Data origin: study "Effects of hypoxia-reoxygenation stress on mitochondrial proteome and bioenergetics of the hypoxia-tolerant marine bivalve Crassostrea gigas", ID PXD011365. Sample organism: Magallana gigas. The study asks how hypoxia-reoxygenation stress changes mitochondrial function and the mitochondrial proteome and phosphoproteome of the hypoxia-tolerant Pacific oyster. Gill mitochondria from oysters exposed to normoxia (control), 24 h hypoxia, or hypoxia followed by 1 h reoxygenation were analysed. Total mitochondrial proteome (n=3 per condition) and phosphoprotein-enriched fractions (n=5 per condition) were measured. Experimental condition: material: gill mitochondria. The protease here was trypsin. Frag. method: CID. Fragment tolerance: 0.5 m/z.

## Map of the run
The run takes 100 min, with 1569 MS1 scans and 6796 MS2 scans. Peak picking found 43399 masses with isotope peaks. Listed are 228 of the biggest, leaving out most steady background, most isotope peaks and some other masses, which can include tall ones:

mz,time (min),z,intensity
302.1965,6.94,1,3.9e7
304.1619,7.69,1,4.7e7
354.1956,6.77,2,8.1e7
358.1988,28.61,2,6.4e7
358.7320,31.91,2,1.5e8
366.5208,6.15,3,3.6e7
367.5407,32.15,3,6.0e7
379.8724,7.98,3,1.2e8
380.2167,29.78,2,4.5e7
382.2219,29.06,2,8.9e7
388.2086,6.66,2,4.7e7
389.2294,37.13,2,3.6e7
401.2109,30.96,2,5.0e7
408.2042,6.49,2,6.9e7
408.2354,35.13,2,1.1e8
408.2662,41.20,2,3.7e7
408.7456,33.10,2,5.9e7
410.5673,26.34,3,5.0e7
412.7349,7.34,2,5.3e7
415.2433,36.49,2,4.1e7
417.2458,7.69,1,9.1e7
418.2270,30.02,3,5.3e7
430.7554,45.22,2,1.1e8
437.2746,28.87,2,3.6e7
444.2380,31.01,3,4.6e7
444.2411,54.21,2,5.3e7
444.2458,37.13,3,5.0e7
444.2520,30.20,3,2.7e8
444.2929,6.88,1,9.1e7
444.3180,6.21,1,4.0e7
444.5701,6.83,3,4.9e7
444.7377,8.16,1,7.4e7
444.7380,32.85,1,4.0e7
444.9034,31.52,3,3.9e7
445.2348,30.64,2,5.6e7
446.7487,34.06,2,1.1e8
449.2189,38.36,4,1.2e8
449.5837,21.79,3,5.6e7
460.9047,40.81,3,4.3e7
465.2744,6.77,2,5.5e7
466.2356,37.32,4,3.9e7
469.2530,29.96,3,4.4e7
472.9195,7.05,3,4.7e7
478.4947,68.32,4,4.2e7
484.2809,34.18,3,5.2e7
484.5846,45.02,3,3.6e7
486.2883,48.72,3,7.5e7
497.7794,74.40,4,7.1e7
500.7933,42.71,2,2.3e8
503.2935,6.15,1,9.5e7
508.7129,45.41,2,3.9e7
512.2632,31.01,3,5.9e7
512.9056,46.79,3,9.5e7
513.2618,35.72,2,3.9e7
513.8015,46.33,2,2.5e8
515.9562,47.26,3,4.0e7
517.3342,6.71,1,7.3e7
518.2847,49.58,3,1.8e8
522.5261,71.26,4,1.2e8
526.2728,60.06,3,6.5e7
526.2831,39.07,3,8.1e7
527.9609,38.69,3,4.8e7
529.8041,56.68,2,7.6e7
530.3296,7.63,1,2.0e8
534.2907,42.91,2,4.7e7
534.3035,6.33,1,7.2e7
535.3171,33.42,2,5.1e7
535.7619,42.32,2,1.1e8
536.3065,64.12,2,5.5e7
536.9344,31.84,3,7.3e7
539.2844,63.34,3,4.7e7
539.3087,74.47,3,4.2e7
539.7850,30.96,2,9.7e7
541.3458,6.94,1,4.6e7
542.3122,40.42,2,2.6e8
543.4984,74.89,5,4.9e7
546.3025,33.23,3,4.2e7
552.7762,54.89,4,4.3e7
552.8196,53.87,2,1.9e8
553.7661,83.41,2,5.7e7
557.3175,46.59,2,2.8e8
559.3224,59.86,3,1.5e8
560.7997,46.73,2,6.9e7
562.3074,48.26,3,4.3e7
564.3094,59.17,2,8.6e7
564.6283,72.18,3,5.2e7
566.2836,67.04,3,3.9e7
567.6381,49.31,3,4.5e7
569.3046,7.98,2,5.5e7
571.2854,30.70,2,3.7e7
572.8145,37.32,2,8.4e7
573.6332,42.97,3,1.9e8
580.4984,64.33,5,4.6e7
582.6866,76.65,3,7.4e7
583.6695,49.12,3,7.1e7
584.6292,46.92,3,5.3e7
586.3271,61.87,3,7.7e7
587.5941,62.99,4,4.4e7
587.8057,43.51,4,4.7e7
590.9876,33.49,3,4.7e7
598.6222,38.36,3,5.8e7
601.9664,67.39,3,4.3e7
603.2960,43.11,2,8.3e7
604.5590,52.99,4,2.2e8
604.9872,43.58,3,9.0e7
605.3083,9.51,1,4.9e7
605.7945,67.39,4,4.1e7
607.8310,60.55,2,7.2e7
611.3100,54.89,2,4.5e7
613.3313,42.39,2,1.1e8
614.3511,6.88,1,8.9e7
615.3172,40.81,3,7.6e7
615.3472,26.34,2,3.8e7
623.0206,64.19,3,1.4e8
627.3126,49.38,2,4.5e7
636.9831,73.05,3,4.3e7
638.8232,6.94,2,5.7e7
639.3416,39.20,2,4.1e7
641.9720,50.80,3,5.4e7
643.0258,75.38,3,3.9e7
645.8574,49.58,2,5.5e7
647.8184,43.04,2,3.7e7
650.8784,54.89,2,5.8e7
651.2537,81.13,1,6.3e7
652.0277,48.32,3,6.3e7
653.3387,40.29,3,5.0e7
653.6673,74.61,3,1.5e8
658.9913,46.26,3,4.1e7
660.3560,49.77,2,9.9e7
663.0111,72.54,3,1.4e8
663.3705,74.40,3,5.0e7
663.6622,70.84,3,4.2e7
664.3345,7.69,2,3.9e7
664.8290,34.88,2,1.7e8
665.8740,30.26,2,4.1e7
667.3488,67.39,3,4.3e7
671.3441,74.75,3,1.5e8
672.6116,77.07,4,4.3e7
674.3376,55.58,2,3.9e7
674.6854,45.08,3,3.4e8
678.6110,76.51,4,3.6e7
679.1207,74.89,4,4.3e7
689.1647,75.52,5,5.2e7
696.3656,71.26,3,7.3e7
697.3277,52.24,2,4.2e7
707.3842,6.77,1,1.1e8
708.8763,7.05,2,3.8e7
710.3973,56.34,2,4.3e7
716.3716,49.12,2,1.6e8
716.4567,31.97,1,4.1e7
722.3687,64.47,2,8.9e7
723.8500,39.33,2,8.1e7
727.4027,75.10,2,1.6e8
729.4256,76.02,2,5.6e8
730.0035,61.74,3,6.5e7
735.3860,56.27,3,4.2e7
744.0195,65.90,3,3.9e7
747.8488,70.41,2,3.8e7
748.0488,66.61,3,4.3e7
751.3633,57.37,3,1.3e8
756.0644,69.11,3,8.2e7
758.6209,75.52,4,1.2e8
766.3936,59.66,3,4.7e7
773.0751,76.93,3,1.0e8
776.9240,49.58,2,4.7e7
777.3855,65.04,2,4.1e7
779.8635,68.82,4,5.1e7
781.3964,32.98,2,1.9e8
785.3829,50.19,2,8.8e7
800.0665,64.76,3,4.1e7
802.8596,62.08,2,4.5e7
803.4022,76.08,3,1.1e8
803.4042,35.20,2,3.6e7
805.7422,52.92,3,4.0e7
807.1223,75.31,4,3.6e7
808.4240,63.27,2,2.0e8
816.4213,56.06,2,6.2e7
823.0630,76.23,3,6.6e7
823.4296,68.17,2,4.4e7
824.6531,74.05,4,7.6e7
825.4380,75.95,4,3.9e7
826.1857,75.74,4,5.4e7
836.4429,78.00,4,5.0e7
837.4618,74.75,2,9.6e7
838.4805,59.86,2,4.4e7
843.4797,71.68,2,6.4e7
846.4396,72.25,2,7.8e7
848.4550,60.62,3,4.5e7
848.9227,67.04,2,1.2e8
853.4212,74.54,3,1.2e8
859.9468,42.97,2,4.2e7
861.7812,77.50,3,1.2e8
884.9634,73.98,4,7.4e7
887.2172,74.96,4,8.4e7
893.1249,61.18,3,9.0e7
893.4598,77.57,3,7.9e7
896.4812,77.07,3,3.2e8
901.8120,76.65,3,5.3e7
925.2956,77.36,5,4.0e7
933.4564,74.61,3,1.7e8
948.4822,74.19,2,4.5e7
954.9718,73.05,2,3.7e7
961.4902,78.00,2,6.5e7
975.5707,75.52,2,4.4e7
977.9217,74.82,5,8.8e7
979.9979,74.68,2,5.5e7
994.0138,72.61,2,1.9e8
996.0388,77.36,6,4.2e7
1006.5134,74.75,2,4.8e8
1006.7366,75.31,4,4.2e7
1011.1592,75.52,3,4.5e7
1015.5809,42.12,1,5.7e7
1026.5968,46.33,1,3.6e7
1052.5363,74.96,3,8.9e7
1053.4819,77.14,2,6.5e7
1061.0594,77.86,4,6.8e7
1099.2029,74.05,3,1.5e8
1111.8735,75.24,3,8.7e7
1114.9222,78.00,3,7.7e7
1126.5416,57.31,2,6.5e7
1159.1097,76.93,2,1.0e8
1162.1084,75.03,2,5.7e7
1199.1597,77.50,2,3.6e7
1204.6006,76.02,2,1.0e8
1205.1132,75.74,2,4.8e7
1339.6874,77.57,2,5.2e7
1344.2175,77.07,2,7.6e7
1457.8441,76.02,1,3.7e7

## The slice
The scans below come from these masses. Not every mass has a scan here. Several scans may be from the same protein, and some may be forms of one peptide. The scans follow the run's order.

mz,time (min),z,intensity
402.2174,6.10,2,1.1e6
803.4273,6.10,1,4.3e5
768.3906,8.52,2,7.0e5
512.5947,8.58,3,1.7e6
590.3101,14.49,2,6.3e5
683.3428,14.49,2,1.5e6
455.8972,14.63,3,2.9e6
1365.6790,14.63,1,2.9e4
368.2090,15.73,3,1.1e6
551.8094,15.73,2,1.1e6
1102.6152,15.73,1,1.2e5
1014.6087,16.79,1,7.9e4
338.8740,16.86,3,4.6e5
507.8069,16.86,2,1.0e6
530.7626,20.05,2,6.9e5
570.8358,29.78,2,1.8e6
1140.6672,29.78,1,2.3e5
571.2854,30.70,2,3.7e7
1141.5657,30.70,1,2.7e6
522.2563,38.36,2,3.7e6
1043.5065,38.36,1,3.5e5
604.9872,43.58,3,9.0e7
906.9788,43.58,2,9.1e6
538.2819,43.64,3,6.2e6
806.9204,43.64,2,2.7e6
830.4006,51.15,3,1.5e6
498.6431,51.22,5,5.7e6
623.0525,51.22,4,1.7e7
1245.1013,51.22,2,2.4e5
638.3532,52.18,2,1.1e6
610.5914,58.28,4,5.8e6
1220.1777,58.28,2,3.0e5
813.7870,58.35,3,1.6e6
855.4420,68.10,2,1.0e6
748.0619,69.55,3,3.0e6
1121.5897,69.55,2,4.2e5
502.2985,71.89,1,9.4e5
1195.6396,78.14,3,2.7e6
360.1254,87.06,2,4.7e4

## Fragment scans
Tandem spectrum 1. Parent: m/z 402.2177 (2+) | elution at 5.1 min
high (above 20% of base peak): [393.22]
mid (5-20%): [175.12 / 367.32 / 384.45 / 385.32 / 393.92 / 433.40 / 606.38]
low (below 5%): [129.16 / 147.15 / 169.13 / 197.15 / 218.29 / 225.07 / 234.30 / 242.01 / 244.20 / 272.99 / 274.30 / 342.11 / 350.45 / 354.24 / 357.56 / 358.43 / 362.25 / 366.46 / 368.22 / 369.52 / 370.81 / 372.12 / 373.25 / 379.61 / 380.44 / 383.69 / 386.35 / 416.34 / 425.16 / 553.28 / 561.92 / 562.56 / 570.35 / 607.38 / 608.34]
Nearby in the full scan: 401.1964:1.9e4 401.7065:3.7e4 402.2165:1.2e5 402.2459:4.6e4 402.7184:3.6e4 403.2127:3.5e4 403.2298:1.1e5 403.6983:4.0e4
Peak annotations: [(234.30, "y2 +SK"), (362.25, "y3 +Q"), (433.40, "y4 +A"), (562.56, "y5 +E"), (129.16, "y1-H2O"), (354.24, "b3-NH3"), (553.28, "b5-NH3"), (393.22, "p-H2O 2+")]
Peptide candidates:
1. QIEAQSK: 0.98
Source protein: ATPase family AAA domain-containing protein 3 (CGI_10006763, K1QPX1, Magallana gigas)

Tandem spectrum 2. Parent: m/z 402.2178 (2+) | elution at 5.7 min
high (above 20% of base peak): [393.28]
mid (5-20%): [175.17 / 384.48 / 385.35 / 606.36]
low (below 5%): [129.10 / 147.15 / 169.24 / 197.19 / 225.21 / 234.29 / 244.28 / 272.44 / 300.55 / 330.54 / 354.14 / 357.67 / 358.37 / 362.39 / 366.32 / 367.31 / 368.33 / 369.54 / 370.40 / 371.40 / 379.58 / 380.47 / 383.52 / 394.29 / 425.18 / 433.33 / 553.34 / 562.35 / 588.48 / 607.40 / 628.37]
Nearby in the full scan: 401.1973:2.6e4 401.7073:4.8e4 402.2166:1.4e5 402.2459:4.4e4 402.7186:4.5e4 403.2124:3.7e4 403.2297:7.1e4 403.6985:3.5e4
The same precursor as scan 1. Recurring here: that scan's y2, y3, y4 and y5.
Peak annotations: [(234.29, "y2 +SK"), (362.39, "y3 +Q"), (433.33, "y4 +A"), (562.35, "y5 +E"), (129.10, "y1-H2O"), (354.14, "b3-NH3"), (393.28, "p-H2O 2+")]
Peptide candidates:
1. QIEAQSK: 0.98
Source protein: ATPase family AAA domain-containing protein 3 (CGI_10006763, K1QPX1, Magallana gigas)

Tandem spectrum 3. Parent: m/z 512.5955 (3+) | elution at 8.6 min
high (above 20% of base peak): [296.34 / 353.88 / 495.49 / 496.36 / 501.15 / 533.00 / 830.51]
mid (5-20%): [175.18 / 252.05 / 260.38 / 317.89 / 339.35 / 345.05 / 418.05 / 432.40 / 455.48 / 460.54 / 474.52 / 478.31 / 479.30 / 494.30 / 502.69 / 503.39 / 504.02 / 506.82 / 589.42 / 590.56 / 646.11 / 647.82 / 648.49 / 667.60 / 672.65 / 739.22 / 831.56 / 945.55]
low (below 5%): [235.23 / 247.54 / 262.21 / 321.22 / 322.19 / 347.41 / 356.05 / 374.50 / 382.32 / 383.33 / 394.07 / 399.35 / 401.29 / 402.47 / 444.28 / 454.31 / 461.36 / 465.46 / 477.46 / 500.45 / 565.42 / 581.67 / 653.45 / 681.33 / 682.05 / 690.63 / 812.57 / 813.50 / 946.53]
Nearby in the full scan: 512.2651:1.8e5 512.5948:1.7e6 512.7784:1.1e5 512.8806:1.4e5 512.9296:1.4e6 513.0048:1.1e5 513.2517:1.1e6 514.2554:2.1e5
Peak annotations: [(175.18, "y1 +R"), (589.42, "y5"), (830.51, "y7 +QL"), (945.55, "y8 +D"), (296.34, "b4 2+"), (353.88, "b5 2+ +D"), (813.50, "y7-NH3"), (506.82, "p-H2O 3+"), (831.56, "y7 iso1"), (946.53, "y8 iso1")]
Peptide candidates:
1. RRYDDQLSQQAR: 0.99
Source protein: ATPase family AAA domain-containing protein 3 (CGI_10006763, K1QPX1, Magallana gigas)

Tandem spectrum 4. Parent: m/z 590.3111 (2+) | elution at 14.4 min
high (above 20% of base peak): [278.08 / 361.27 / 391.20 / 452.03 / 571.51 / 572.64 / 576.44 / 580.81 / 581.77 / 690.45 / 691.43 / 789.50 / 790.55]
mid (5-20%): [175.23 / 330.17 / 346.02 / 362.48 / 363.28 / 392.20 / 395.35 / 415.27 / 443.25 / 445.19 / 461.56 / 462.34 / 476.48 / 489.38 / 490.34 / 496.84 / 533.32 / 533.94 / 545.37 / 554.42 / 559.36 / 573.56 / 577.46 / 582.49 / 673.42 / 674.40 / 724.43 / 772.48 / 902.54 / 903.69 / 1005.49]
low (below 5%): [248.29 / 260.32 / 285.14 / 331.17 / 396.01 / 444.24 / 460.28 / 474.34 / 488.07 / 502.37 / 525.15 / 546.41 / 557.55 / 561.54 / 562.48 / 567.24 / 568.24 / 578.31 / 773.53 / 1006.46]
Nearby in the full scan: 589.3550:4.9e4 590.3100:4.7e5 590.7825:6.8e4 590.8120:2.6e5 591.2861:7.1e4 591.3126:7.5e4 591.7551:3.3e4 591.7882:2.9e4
Peak annotations: [(175.23, "y1 +R"), (361.27, "y3 +GE"), (489.38, "y4 +K"), (576.44, "y5 +S"), (690.45, "y6 +N"), (789.50, "y7 +V"), (395.35, "y7 2+"), (902.54, "y8 +L"), (452.03, "y8 2+"), (533.32, "y9 2+ +Y"), (278.08, "b3 +GGY"), (391.20, "b4 +L"), (490.34, "b5 +V"), (691.43, "b7 +NS"), (1005.49, "b10 +KGE"), (559.36, "y5-NH3"), (772.48, "y7-NH3"), (363.28, "a4"), (462.34, "a5"), (673.42, "b7-H2O or y6-NH3"), (581.77, "p-H2O 2+"), (392.20, "b4 iso1"), (577.46, "y5 iso1"), (773.53, "y7-NH3 iso1"), (790.55, "y7 iso1"), (903.69, "y8 iso1"), (1006.46, "b10 iso1")]
Peptide candidates:
1. GGYLVNSKGER: 0.99
Source protein: Succinate dehydrogenase [ubiquinone] flavoprotein subunit, mitochondrial (CGI_10022522, K1R115, Magallana gigas)

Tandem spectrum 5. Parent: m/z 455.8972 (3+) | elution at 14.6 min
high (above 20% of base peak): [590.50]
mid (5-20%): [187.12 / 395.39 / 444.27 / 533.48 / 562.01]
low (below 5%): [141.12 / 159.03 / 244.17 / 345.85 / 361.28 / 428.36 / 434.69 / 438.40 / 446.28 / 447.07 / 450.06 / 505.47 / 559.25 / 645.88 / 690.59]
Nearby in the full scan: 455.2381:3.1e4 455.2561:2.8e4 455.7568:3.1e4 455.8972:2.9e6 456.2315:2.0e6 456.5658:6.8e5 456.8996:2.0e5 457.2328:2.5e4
Peak annotations: [(345.85, "y6 2+"), (395.39, "y7 2+ +V"), (533.48, "y9 2+ +YL"), (562.01, "y10 2+ +G"), (590.50, "y11 2+ +G"), (187.12, "b2 +GE"), (446.28, "b5-H2O"), (159.03, "a2")]
Peptide candidates:
1. GEGGYLVNSKGER: 0.99
Source protein: Succinate dehydrogenase [ubiquinone] flavoprotein subunit, mitochondrial (CGI_10022522, K1R115, Magallana gigas)

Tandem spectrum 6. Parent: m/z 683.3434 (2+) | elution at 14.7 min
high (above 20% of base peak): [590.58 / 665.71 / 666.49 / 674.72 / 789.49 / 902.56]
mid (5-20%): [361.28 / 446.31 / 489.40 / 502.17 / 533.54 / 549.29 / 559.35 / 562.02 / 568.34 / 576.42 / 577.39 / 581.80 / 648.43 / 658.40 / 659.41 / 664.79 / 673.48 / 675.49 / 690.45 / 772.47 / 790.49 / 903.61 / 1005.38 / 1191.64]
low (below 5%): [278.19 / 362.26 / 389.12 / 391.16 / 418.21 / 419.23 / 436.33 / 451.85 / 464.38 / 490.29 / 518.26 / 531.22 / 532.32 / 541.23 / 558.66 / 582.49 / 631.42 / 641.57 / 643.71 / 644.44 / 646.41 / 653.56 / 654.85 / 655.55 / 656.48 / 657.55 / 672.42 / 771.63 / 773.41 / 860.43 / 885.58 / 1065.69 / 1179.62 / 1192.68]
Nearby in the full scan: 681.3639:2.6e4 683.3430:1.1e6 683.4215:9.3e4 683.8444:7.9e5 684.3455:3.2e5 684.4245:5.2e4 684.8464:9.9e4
The same neutral mass as scan 5, at another charge and at about the same time. The peaks in common include that scan's y9 2+, y10 2+ and y11 2+.
Peak annotations: [(361.28, "y3 +GER"), (489.40, "y4 +K"), (576.42, "y5 +S"), (690.45, "y6 +N"), (789.49, "y7 +V"), (902.56, "y8 +L"), (451.85, "y8 2+"), (1065.69, "y9 +Y"), (533.54, "y9 2+"), (562.02, "y10 2+ +G"), (1179.62, "y11 +G"), (590.58, "y11 2+"), (464.38, "b5"), (577.39, "b6 +L"), (790.49, "b8 +VN"), (1191.64, "b12"), (672.42, "y6-H2O"), (673.48, "y6-NH3"), (885.58, "y8-NH3"), (446.31, "b5-H2O"), (658.40, "b7-H2O"), (860.43, "b9-NH3"), (436.33, "a5"), (648.43, "a7"), (559.35, "b6-H2O or y5-NH3"), (674.72, "p-H2O 2+"), (362.26, "y3 iso1"), (659.41, "b7-H2O iso1"), (903.61, "y8 iso1"), (1192.68, "b12 iso1")]
Peptide candidates:
1. GEGGYLVNSKGER: 0.99
Source protein: Succinate dehydrogenase [ubiquinone] flavoprotein subunit, mitochondrial (CGI_10022522, K1R115, Magallana gigas)

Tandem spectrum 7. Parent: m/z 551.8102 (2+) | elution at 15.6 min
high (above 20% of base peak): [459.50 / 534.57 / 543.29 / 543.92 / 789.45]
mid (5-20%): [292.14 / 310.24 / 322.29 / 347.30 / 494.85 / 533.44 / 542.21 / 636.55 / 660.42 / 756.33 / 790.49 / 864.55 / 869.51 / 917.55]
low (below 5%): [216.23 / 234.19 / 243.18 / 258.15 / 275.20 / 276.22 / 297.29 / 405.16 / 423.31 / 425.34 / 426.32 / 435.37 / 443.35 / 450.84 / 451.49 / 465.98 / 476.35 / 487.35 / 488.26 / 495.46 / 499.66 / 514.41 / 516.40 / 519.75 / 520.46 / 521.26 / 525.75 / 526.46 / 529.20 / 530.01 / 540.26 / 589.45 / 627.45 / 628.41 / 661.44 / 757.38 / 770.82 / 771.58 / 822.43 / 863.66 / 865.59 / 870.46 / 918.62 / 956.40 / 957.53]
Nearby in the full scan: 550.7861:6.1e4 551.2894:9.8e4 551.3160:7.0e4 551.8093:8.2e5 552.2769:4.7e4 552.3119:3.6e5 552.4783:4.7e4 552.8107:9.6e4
Peak annotations: [(234.19, "y2 +SK"), (347.30, "y3 +L"), (476.35, "y4 +E"), (589.45, "y5 +L"), (660.42, "y6 +A"), (789.45, "y7 +E"), (917.55, "y8 +K"), (459.50, "y8 2+"), (494.85, "y9 2+ +A"), (443.35, "b4"), (514.41, "b5 +A"), (627.45, "b6 +L"), (756.33, "b7 +E"), (869.51, "b8 +L"), (216.23, "y2-H2O"), (297.29, "b3-NH3"), (425.34, "b4-H2O"), (426.32, "b4-NH3"), (543.29, "p-H2O 2+"), (661.44, "y6 iso1"), (757.38, "b7 iso1"), (790.49, "y7 iso1"), (870.46, "b8 iso1"), (918.62, "y8 iso1")]
Peptide candidates:
1. NAKEALELSK: 0.99
Source protein: ATPase family AAA domain-containing protein 3 (CGI_10006763, K1QPX1, Magallana gigas)

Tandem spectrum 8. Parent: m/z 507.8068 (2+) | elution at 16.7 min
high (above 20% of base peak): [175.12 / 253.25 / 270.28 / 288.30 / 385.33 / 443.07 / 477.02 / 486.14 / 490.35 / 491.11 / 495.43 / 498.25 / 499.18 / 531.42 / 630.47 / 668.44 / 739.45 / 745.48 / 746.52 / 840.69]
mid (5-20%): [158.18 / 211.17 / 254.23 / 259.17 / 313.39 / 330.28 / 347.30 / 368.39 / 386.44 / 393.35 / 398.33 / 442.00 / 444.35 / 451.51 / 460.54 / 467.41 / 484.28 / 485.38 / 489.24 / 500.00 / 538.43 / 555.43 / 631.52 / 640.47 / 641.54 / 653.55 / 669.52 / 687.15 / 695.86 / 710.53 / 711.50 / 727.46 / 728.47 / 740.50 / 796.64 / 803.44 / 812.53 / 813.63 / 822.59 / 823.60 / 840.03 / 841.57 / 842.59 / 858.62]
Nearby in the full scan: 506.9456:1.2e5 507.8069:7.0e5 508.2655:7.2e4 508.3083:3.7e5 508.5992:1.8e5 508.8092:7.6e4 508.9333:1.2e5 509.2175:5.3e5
Peak annotations: [(175.12, "y1 +R"), (347.30, "y3 +AT"), (531.42, "y5 +AI"), (630.47, "y6 +V"), (745.48, "y7 +D"), (451.51, "y8 2+ +R"), (270.28, "b2 +LR"), (385.33, "b3 +D"), (484.28, "b4 +V"), (555.43, "b5 +A"), (668.44, "b6 +I"), (739.45, "b7 +A"), (840.69, "b8 +T"), (158.18, "y1-NH3"), (330.28, "y3-NH3"), (727.46, "y7-H2O"), (253.25, "b2-NH3"), (467.41, "b4-NH3"), (538.43, "b5-NH3"), (822.59, "b8-H2O"), (640.47, "a6"), (711.50, "a7"), (812.53, "a8"), (499.18, "p-H2O 2+"), (386.44, "b3 iso1"), (631.52, "y6 iso1"), (669.52, "b6 iso1"), (740.50, "b7 iso1"), (746.52, "y7 iso1"), (841.57, "b8 iso1")]
Peptide candidates:
1. LRDVAIATR: 0.99
Source protein: ATPase family AAA domain-containing protein 3 (CGI_10006763, K1QPX1, Magallana gigas)

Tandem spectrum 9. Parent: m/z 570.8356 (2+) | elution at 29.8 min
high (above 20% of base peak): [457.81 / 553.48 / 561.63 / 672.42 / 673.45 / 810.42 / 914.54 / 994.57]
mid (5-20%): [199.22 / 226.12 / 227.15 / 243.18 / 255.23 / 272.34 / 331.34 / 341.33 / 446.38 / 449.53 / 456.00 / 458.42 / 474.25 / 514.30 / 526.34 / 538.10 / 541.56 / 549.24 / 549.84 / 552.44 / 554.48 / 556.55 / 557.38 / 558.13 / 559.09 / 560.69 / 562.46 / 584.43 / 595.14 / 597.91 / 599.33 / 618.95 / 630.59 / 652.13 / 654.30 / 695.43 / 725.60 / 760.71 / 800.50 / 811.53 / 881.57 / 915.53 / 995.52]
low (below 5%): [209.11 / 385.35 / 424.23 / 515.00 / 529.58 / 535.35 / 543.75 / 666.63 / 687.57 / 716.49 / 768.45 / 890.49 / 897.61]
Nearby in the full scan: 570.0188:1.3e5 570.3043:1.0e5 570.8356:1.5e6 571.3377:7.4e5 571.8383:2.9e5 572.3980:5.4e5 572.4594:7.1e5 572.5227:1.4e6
Peak annotations: [(331.34, "y3 +ALK"), (446.38, "y4 +D"), (672.42, "y6 +PE"), (800.50, "y7 +K"), (914.54, "y8 +N"), (457.81, "y8 2+"), (514.30, "y9 2+ +L"), (341.33, "b3 +LLN"), (695.43, "b6 +KPE"), (810.42, "b7 +D"), (881.57, "b8 +A"), (994.57, "b9 +L"), (243.18, "y2-NH3"), (654.30, "y6-H2O"), (209.11, "b2-H2O"), (199.22, "a2"), (561.63, "p-H2O 2+"), (673.45, "y6 iso1"), (811.53, "b7 iso1"), (915.53, "y8 iso1"), (995.52, "b9 iso1")]
Peptide candidates:
1. LLNKPEDALK: 0.99
Source protein: ATPase family AAA domain-containing protein 3 (CGI_10006763, K1QPX1, Magallana gigas)

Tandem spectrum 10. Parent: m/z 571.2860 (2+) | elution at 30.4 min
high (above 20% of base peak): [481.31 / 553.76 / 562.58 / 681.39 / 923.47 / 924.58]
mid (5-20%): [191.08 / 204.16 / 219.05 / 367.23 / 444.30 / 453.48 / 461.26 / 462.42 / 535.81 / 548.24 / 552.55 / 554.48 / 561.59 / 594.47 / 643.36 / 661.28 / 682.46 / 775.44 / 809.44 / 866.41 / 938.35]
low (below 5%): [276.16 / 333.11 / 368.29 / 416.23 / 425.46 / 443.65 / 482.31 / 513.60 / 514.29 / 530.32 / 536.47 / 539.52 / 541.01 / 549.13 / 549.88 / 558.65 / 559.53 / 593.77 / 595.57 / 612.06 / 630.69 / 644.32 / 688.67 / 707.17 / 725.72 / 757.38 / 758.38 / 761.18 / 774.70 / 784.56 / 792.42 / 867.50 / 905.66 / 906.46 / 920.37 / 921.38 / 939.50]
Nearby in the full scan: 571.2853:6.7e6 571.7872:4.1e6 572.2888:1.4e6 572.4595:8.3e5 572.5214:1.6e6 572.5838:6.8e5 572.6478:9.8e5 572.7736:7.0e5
Peak annotations: [(204.16, "y2 +GK"), (367.23, "y3 +Y"), (481.31, "y4 +N"), (594.47, "y5 +I"), (681.39, "y6 +S"), (809.44, "y7 +Q"), (866.41, "y8 +G"), (923.47, "y9 +G"), (462.42, "y9 2+"), (535.81, "y10 2+ +F"), (219.05, "b2 +AF"), (276.16, "b3 +G"), (333.11, "b4 +G"), (461.26, "b5 +Q"), (548.24, "b6 +S"), (661.28, "b7 +I"), (775.44, "b8 +N"), (938.35, "b9 +Y"), (792.42, "y7-NH3"), (906.46, "y9-NH3"), (444.30, "b5-NH3"), (530.32, "b6-H2O"), (643.36, "b7-H2O"), (757.38, "b8-H2O"), (758.38, "b8-NH3"), (920.37, "b9-H2O"), (921.38, "b9-NH3"), (191.08, "a2"), (562.58, "p-H2O 2+"), (368.29, "y3 iso1"), (482.31, "y4 iso1"), (549.13, "b6 iso1"), (595.57, "y5 iso1"), (682.46, "y6 iso1"), (867.50, "y8 iso1"), (924.58, "y9 iso1"), (939.50, "b9 iso1")]
Peptide candidates:
1. AFGGQSINYGK: 0.99
Source protein: Succinate dehydrogenase [ubiquinone] flavoprotein subunit, mitochondrial (CGI_10022522, K1R115, Magallana gigas)

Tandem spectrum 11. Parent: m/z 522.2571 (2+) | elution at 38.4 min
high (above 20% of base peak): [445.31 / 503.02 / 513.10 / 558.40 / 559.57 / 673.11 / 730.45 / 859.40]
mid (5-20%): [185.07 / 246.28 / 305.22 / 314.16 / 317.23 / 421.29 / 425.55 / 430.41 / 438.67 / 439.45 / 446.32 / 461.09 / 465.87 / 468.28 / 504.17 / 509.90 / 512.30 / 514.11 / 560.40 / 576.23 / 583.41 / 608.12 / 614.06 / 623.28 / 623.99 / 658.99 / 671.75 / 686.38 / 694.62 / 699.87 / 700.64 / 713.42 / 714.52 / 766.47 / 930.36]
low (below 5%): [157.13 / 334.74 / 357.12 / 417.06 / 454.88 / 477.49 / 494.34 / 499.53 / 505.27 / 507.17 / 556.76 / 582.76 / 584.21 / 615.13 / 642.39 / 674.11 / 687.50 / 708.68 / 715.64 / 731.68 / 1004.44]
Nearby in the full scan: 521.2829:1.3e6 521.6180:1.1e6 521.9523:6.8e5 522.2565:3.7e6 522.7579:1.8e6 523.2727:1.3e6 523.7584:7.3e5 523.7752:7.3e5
Peak annotations: [(305.22, "y3 +SAK"), (468.28, "y4 +Y"), (583.41, "y5 +D"), (730.45, "y6 +F"), (859.40, "y7 +E"), (930.36, "y8 +A"), (465.87, "y8 2+"), (185.07, "b2 +LA"), (314.16, "b3 +E"), (576.23, "b5 +FD"), (713.42, "y6-NH3"), (558.40, "b5-H2O"), (157.13, "a2"), (513.10, "p-H2O 2+"), (714.52, "y6-NH3 iso1")]
Peptide candidates:
1. LAEFDYSAK: 0.99
Source protein: ATPase family AAA domain-containing protein 3 (CGI_10006763, K1QPX1, Magallana gigas)

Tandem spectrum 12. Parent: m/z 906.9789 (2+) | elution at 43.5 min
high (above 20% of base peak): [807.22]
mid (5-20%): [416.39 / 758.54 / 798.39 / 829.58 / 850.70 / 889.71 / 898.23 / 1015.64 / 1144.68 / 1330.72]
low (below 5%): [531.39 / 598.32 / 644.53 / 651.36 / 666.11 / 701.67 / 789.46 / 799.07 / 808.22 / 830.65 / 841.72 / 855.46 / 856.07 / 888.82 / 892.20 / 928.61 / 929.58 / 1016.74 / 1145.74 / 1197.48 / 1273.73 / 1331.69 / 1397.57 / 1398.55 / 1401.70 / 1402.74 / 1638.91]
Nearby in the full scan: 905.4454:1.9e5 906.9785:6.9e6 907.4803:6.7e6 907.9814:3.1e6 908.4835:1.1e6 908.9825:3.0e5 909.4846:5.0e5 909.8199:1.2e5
Peak annotations: [(416.39, "y3 +KLR"), (531.39, "y4 +D"), (644.53, "y5 +I"), (758.54, "y6 +N"), (829.58, "y7 +A"), (928.61, "y8 +V"), (1015.64, "y9 +S"), (1144.68, "y10 +E"), (1330.72, "y12 +GE"), (1401.70, "y13 +A"), (701.67, "y13 2+"), (807.22, "y15 2+ +PN"), (850.70, "y16 2+ +S"), (798.39, "b8"), (1397.57, "b14"), (1638.91, "b16 +KL"), (651.36, "b7-H2O"), (898.23, "p-H2O 2+"), (830.65, "y7 iso1"), (929.58, "y8 iso1"), (1016.74, "y9 iso1"), (1145.74, "y10 iso1"), (1331.69, "y12 iso1"), (1398.55, "b14 iso1"), (1402.74, "y13 iso1")]
Peptide candidates:
1. ISPNAGEESVANIDKLR: 0.99
Source protein: Succinate dehydrogenase [ubiquinone] flavoprotein subunit, mitochondrial (CGI_10022522, K1R115, Magallana gigas)

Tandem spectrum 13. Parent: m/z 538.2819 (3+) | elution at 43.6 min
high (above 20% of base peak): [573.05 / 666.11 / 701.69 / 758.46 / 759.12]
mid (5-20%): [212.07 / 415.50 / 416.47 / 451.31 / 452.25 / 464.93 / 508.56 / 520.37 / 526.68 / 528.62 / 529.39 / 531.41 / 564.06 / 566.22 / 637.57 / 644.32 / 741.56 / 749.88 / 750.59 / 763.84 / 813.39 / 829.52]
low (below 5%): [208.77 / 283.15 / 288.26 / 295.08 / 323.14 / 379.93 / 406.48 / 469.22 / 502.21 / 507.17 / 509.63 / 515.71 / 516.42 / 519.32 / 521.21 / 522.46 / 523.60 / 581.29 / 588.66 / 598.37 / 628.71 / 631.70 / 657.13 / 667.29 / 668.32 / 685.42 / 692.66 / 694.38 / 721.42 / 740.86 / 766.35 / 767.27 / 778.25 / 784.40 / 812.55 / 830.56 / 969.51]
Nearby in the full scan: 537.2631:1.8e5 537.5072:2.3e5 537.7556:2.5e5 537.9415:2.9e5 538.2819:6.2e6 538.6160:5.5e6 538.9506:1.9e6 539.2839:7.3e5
Relative to scan 12, this peptide measures about 200.12 Da lighter. Shared peaks include that scan's y4, y5, y6, y7 and y13 2+. Shifted by that mass: that scan's b8 to 598.37 (b6 here).
Peak annotations: [(288.26, "y2 +LR"), (531.41, "y4 +DK"), (644.32, "y5 +I"), (758.46, "y6 +N"), (829.52, "y7 +A"), (464.93, "y8 2+ +V"), (508.56, "y9 2+ +S"), (573.05, "y10 2+ +E"), (637.57, "y11 2+ +E"), (666.11, "y12 2+ +G"), (701.69, "y13 2+ +A"), (212.07, "b2 +PN"), (283.15, "b3 +A"), (469.22, "b5 +GE"), (598.37, "b6 +E"), (685.42, "b7 +S"), (784.40, "b8 +V"), (969.51, "b10 +AN"), (749.88, "y14-NH3 2+ or y14-H2O 2+"), (830.56, "y7 iso1")]
Peptide candidates:
1. PNAGEESVANIDKLR: 0.98
Source protein: Succinate dehydrogenase [ubiquinone] flavoprotein subunit, mitochondrial (CGI_10022522, K1R115, Magallana gigas)

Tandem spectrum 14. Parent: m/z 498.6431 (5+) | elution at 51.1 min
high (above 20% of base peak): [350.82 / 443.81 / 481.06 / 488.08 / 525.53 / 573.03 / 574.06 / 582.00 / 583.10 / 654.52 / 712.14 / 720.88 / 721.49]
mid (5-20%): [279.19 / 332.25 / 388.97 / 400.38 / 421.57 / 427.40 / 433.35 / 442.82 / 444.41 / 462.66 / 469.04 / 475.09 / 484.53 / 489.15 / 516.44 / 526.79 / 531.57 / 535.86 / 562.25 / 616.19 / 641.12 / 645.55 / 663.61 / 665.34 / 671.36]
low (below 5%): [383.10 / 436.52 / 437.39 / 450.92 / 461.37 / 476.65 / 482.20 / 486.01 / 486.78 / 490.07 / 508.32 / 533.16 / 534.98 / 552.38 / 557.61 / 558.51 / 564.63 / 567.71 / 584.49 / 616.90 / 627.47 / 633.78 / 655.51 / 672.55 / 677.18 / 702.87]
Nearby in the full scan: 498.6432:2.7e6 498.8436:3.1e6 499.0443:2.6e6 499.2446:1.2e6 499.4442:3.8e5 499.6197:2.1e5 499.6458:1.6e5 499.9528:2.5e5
Peak annotations: [(332.25, "y3 +GQK"), (461.37, "y4 +E"), (671.36, "y6 +PL"), (525.53, "y9 2+ +YSK"), (583.10, "y10 2+ +D"), (388.97, "y10 3+"), (582.00, "b9 2+"), (663.61, "b10 2+ +Y"), (720.88, "b11 2+ +D"), (481.06, "b11 3+"), (672.55, "y6 iso1")]
Peptide candidates:
1. EDFKERLDEYDYSKPLEGQK: 0.99
Source protein: Succinate dehydrogenase [ubiquinone] flavoprotein subunit, mitochondrial (CGI_10022522, K1R115, Magallana gigas)

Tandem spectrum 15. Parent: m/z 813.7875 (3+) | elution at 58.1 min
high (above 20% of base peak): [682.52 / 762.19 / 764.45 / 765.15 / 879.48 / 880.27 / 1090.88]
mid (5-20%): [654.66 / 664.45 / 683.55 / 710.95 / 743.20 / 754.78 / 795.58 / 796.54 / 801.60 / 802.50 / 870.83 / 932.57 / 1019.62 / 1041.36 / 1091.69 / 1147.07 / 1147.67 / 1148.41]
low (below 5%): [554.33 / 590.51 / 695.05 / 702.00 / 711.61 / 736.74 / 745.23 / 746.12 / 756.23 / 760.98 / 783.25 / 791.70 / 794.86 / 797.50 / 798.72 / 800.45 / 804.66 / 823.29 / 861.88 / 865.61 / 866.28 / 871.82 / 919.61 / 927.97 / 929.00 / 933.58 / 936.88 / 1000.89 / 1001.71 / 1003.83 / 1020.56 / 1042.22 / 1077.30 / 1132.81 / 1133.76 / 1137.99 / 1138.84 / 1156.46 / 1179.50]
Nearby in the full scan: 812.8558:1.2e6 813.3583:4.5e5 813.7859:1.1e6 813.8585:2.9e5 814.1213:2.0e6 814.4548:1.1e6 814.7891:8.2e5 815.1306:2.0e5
Peak annotations: [(682.52, "y6"), (795.58, "y7 +L"), (932.57, "y8 +H"), (1019.62, "y9 +S"), (1132.81, "y10 +L"), (760.98, "y13 2+ +FLQ"), (762.19, "y20 3+"), (754.78, "b14 2+"), (1041.36, "b19 2+"), (1090.88, "b20 2+ +V"), (1147.07, "b21 2+ +L"), (765.15, "b21 3+"), (664.45, "y6-H2O"), (802.50, "b8-H2O"), (879.48, "b16 2+ or y15 2+"), (683.55, "y6 iso1"), (933.58, "y8 iso1"), (1020.56, "y9 iso1"), (1133.76, "y10 iso1")]
Peptide candidates:
1. GVGPEKDHVFLQLSHLPPEVLK: 0.99
Source protein: Succinate dehydrogenase [ubiquinone] flavoprotein subunit, mitochondrial (CGI_10022522, K1R115, Magallana gigas)

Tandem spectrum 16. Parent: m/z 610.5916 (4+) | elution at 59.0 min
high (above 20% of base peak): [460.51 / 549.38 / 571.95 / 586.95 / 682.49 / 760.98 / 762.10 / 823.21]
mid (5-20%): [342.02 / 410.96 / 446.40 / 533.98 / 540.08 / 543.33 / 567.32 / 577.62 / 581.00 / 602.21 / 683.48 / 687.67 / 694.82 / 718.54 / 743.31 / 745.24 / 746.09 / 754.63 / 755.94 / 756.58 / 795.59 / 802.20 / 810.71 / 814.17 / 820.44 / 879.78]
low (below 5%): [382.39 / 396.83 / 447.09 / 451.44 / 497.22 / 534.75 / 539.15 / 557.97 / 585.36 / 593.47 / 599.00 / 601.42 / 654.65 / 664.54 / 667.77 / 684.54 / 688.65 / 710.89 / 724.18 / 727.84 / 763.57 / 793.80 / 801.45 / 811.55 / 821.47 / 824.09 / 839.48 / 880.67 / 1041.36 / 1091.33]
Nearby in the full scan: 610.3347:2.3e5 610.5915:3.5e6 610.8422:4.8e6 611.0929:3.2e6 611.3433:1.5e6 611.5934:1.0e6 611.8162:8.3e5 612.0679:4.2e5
Same neutral mass as scan 15, in a different charge state. Shared peaks include that scan's b14 2+, y6, y7, y13 2+ and y20 3+.
Peak annotations: [(585.36, "y5"), (682.49, "y6 +P"), (795.59, "y7 +L"), (687.67, "y12 2+"), (760.98, "y13 2+ +F"), (810.71, "y14 2+ +V"), (762.10, "y20 3+"), (820.44, "b8"), (410.96, "b8 2+"), (460.51, "b9 2+ +V"), (754.63, "b14 2+"), (823.21, "b15 2+ +H"), (549.38, "b15 3+"), (879.78, "b16 2+ +L"), (586.95, "b16 3+"), (821.47, "b8 iso1")]
Peptide candidates:
1. GVGPEKDHVFLQLSHLPPEVLK: 0.99
Source protein: Succinate dehydrogenase [ubiquinone] flavoprotein subunit, mitochondrial (CGI_10022522, K1R115, Magallana gigas)

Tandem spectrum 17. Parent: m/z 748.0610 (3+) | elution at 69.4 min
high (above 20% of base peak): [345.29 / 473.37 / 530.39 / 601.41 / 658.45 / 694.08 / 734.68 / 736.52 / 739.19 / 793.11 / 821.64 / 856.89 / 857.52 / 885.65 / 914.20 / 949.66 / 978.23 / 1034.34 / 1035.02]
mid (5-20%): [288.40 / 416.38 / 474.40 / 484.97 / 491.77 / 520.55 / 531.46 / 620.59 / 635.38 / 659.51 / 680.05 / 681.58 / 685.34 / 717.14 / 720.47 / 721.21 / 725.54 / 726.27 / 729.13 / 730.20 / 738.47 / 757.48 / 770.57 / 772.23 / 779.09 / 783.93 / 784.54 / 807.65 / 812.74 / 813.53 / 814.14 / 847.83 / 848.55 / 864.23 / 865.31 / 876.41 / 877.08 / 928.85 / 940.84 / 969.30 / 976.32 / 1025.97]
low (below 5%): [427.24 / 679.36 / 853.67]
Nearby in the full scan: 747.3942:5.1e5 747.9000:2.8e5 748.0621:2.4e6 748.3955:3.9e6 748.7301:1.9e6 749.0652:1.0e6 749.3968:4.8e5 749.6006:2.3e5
Peak annotations: [(288.40, "y2 +LR"), (345.29, "y3 +G"), (416.38, "y4 +A"), (473.37, "y5 +G"), (530.39, "y6 +G"), (658.45, "y8 +GA"), (757.48, "y9 +V"), (976.32, "y20 2+"), (427.24, "b7 2+"), (694.08, "b12 2+"), (793.11, "b14 2+ +VV"), (856.89, "b16 2+ +GA"), (885.65, "b17 2+ +G"), (914.20, "b18 2+ +G"), (949.66, "b19 2+ +A"), (978.23, "b20 2+ +G"), (1035.02, "b21 2+ +L"), (635.38, "b11-H2O 2+"), (734.68, "b13-H2O 2+"), (783.93, "b14-H2O 2+"), (601.41, "y7 or b5"), (821.64, "y17 2+ or b15 2+"), (474.40, "y5 iso1"), (531.46, "y6 iso1"), (659.51, "y8 iso1")]
Peptide candidates:
1. QYPVIDHTFDAVVVGAGGAGLR: 0.98
Source protein: Succinate dehydrogenase [ubiquinone] flavoprotein subunit, mitochondrial (CGI_10022522, K1R115, Magallana gigas)

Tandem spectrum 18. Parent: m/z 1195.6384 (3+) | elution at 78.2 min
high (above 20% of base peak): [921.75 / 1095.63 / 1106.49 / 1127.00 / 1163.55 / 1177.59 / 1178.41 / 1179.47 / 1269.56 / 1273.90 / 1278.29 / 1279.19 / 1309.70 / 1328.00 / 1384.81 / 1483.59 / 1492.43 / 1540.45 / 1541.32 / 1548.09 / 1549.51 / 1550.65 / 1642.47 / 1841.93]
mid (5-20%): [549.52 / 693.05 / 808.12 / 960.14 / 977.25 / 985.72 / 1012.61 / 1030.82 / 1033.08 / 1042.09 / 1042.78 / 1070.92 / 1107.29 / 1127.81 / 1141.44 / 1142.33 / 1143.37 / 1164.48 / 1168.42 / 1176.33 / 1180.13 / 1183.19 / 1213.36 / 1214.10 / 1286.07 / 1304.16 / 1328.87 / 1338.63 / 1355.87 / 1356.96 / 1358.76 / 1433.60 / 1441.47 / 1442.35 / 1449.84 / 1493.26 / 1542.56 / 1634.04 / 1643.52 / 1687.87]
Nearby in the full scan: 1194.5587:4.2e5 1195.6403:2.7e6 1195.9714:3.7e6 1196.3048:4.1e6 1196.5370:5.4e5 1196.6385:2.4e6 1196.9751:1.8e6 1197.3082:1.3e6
Peak annotations: [(1384.81, "y13"), (693.05, "y13 2+"), (808.12, "y15 2+ +MV"), (1841.93, "y17 +NL"), (921.75, "y17 2+"), (985.72, "y18 2+ +Q"), (1042.09, "y19 2+ +L"), (1106.49, "y20 2+ +E"), (1163.55, "y21 2+ +L"), (1214.10, "y22 2+ +T"), (1278.29, "y23 2+ +E"), (1328.00, "y24 2+ +V"), (1492.43, "y27 2+ +TDL"), (1549.51, "y28 2+ +N"), (1642.47, "y29 2+ +W"), (1095.63, "y29 3+"), (1141.44, "b10-H2O"), (1142.33, "b10-H2O iso1")]
Peptide candidates:
1. GMIWNTDLVETLELQNLMVNALQTIVAAEARK: 0.90
Source protein: Succinate dehydrogenase [ubiquinone] flavoprotein subunit, mitochondrial (CGI_10022522, K1R115, Magallana gigas)

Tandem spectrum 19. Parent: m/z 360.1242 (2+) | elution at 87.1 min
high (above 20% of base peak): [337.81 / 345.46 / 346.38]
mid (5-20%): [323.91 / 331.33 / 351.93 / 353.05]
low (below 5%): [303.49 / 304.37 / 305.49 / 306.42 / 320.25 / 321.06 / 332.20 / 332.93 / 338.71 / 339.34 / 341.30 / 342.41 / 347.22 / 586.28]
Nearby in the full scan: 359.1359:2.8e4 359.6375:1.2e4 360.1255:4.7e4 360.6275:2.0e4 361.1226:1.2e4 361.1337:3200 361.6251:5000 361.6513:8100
Peak annotations: -
Peptide candidates: none found

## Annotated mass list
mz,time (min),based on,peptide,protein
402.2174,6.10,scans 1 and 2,QIEAQSK,ATPase family AAA domain-containing protein 3 (K1QPX1)
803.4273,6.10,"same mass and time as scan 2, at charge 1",QIEAQSK,ATPase family AAA domain-containing protein 3 (K1QPX1)
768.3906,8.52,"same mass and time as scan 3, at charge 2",RRYDDQLSQQAR,ATPase family AAA domain-containing protein 3 (K1QPX1)
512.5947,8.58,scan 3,RRYDDQLSQQAR,ATPase family AAA domain-containing protein 3 (K1QPX1)
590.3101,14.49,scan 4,GGYLVNSKGER,"Succinate dehydrogenase [ubiquinone] flavoprotein subunit, mitochondrial (K1R115)"
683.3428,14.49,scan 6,GEGGYLVNSKGER,"Succinate dehydrogenase [ubiquinone] flavoprotein subunit, mitochondrial (K1R115)"
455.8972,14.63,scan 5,GEGGYLVNSKGER,"Succinate dehydrogenase [ubiquinone] flavoprotein subunit, mitochondrial (K1R115)"
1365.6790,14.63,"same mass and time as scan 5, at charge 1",GEGGYLVNSKGER,"Succinate dehydrogenase [ubiquinone] flavoprotein subunit, mitochondrial (K1R115)"
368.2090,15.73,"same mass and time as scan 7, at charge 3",NAKEALELSK,ATPase family AAA domain-containing protein 3 (K1QPX1)
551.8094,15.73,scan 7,NAKEALELSK,ATPase family AAA domain-containing protein 3 (K1QPX1)
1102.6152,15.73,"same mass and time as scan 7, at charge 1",NAKEALELSK,ATPase family AAA domain-containing protein 3 (K1QPX1)
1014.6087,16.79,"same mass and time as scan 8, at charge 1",LRDVAIATR,ATPase family AAA domain-containing protein 3 (K1QPX1)
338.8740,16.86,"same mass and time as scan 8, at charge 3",LRDVAIATR,ATPase family AAA domain-containing protein 3 (K1QPX1)
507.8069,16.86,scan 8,LRDVAIATR,ATPase family AAA domain-containing protein 3 (K1QPX1)
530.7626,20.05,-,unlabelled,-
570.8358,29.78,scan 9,LLNKPEDALK,ATPase family AAA domain-containing protein 3 (K1QPX1)
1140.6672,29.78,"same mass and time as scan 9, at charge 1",LLNKPEDALK,ATPase family AAA domain-containing protein 3 (K1QPX1)
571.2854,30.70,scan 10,AFGGQSINYGK,"Succinate dehydrogenase [ubiquinone] flavoprotein subunit, mitochondrial (K1R115)"
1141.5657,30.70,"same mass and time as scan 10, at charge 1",AFGGQSINYGK,"Succinate dehydrogenase [ubiquinone] flavoprotein subunit, mitochondrial (K1R115)"
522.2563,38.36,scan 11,LAEFDYSAK,ATPase family AAA domain-containing protein 3 (K1QPX1)
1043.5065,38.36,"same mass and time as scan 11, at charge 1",LAEFDYSAK,ATPase family AAA domain-containing protein 3 (K1QPX1)
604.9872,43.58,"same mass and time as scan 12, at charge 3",ISPNAGEESVANIDKLR,"Succinate dehydrogenase [ubiquinone] flavoprotein subunit, mitochondrial (K1R115)"
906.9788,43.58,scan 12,ISPNAGEESVANIDKLR,"Succinate dehydrogenase [ubiquinone] flavoprotein subunit, mitochondrial (K1R115)"
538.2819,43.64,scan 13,PNAGEESVANIDKLR,"Succinate dehydrogenase [ubiquinone] flavoprotein subunit, mitochondrial (K1R115)"
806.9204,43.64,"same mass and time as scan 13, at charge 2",PNAGEESVANIDKLR,"Succinate dehydrogenase [ubiquinone] flavoprotein subunit, mitochondrial (K1R115)"
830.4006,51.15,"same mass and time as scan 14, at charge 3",EDFKERLDEYDYSKPLEGQK,"Succinate dehydrogenase [ubiquinone] flavoprotein subunit, mitochondrial (K1R115)"
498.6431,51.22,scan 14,EDFKERLDEYDYSKPLEGQK,"Succinate dehydrogenase [ubiquinone] flavoprotein subunit, mitochondrial (K1R115)"
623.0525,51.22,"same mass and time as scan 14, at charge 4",EDFKERLDEYDYSKPLEGQK,"Succinate dehydrogenase [ubiquinone] flavoprotein subunit, mitochondrial (K1R115)"
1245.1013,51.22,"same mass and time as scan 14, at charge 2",EDFKERLDEYDYSKPLEGQK,"Succinate dehydrogenase [ubiquinone] flavoprotein subunit, mitochondrial (K1R115)"
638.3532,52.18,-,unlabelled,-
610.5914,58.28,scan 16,GVGPEKDHVFLQLSHLPPEVLK,"Succinate dehydrogenase [ubiquinone] flavoprotein subunit, mitochondrial (K1R115)"
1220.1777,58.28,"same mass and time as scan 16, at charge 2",GVGPEKDHVFLQLSHLPPEVLK,"Succinate dehydrogenase [ubiquinone] flavoprotein subunit, mitochondrial (K1R115)"
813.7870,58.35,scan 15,GVGPEKDHVFLQLSHLPPEVLK,"Succinate dehydrogenase [ubiquinone] flavoprotein subunit, mitochondrial (K1R115)"
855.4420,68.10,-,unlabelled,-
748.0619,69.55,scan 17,QYPVIDHTFDAVVVGAGGAGLR,"Succinate dehydrogenase [ubiquinone] flavoprotein subunit, mitochondrial (K1R115)"
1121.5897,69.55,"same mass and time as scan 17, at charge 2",QYPVIDHTFDAVVVGAGGAGLR,"Succinate dehydrogenase [ubiquinone] flavoprotein subunit, mitochondrial (K1R115)"
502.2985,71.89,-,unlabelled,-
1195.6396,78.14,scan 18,GMIWNTDLVETLELQNLMVNALQTIVAAEARK,"Succinate dehydrogenase [ubiquinone] flavoprotein subunit, mitochondrial (K1R115)"
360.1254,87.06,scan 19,unlabelled,-

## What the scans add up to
- Scans 1, 2, 3, 7, 8, 9 and 11: 6 peptides of ATPase family AAA domain-containing protein 3 (CGI_10006763, K1QPX1, Magallana gigas). These scans cover residues 64-73, 80-86, 133-144, 301-310, 322-330 and 499-507 of its 608 residues.
- Scans 4, 5, 6, 10, 12, 13, 14, 15, 16, 17 and 18: 9 peptides of Succinate dehydrogenase [ubiquinone] flavoprotein subunit, mitochondrial (CGI_10022522, K1R115, Magallana gigas). These scans cover residues 186-207, 304-314, 445-457, 488-509, 616-632, 687-718 and 727-746 of its 771 residues.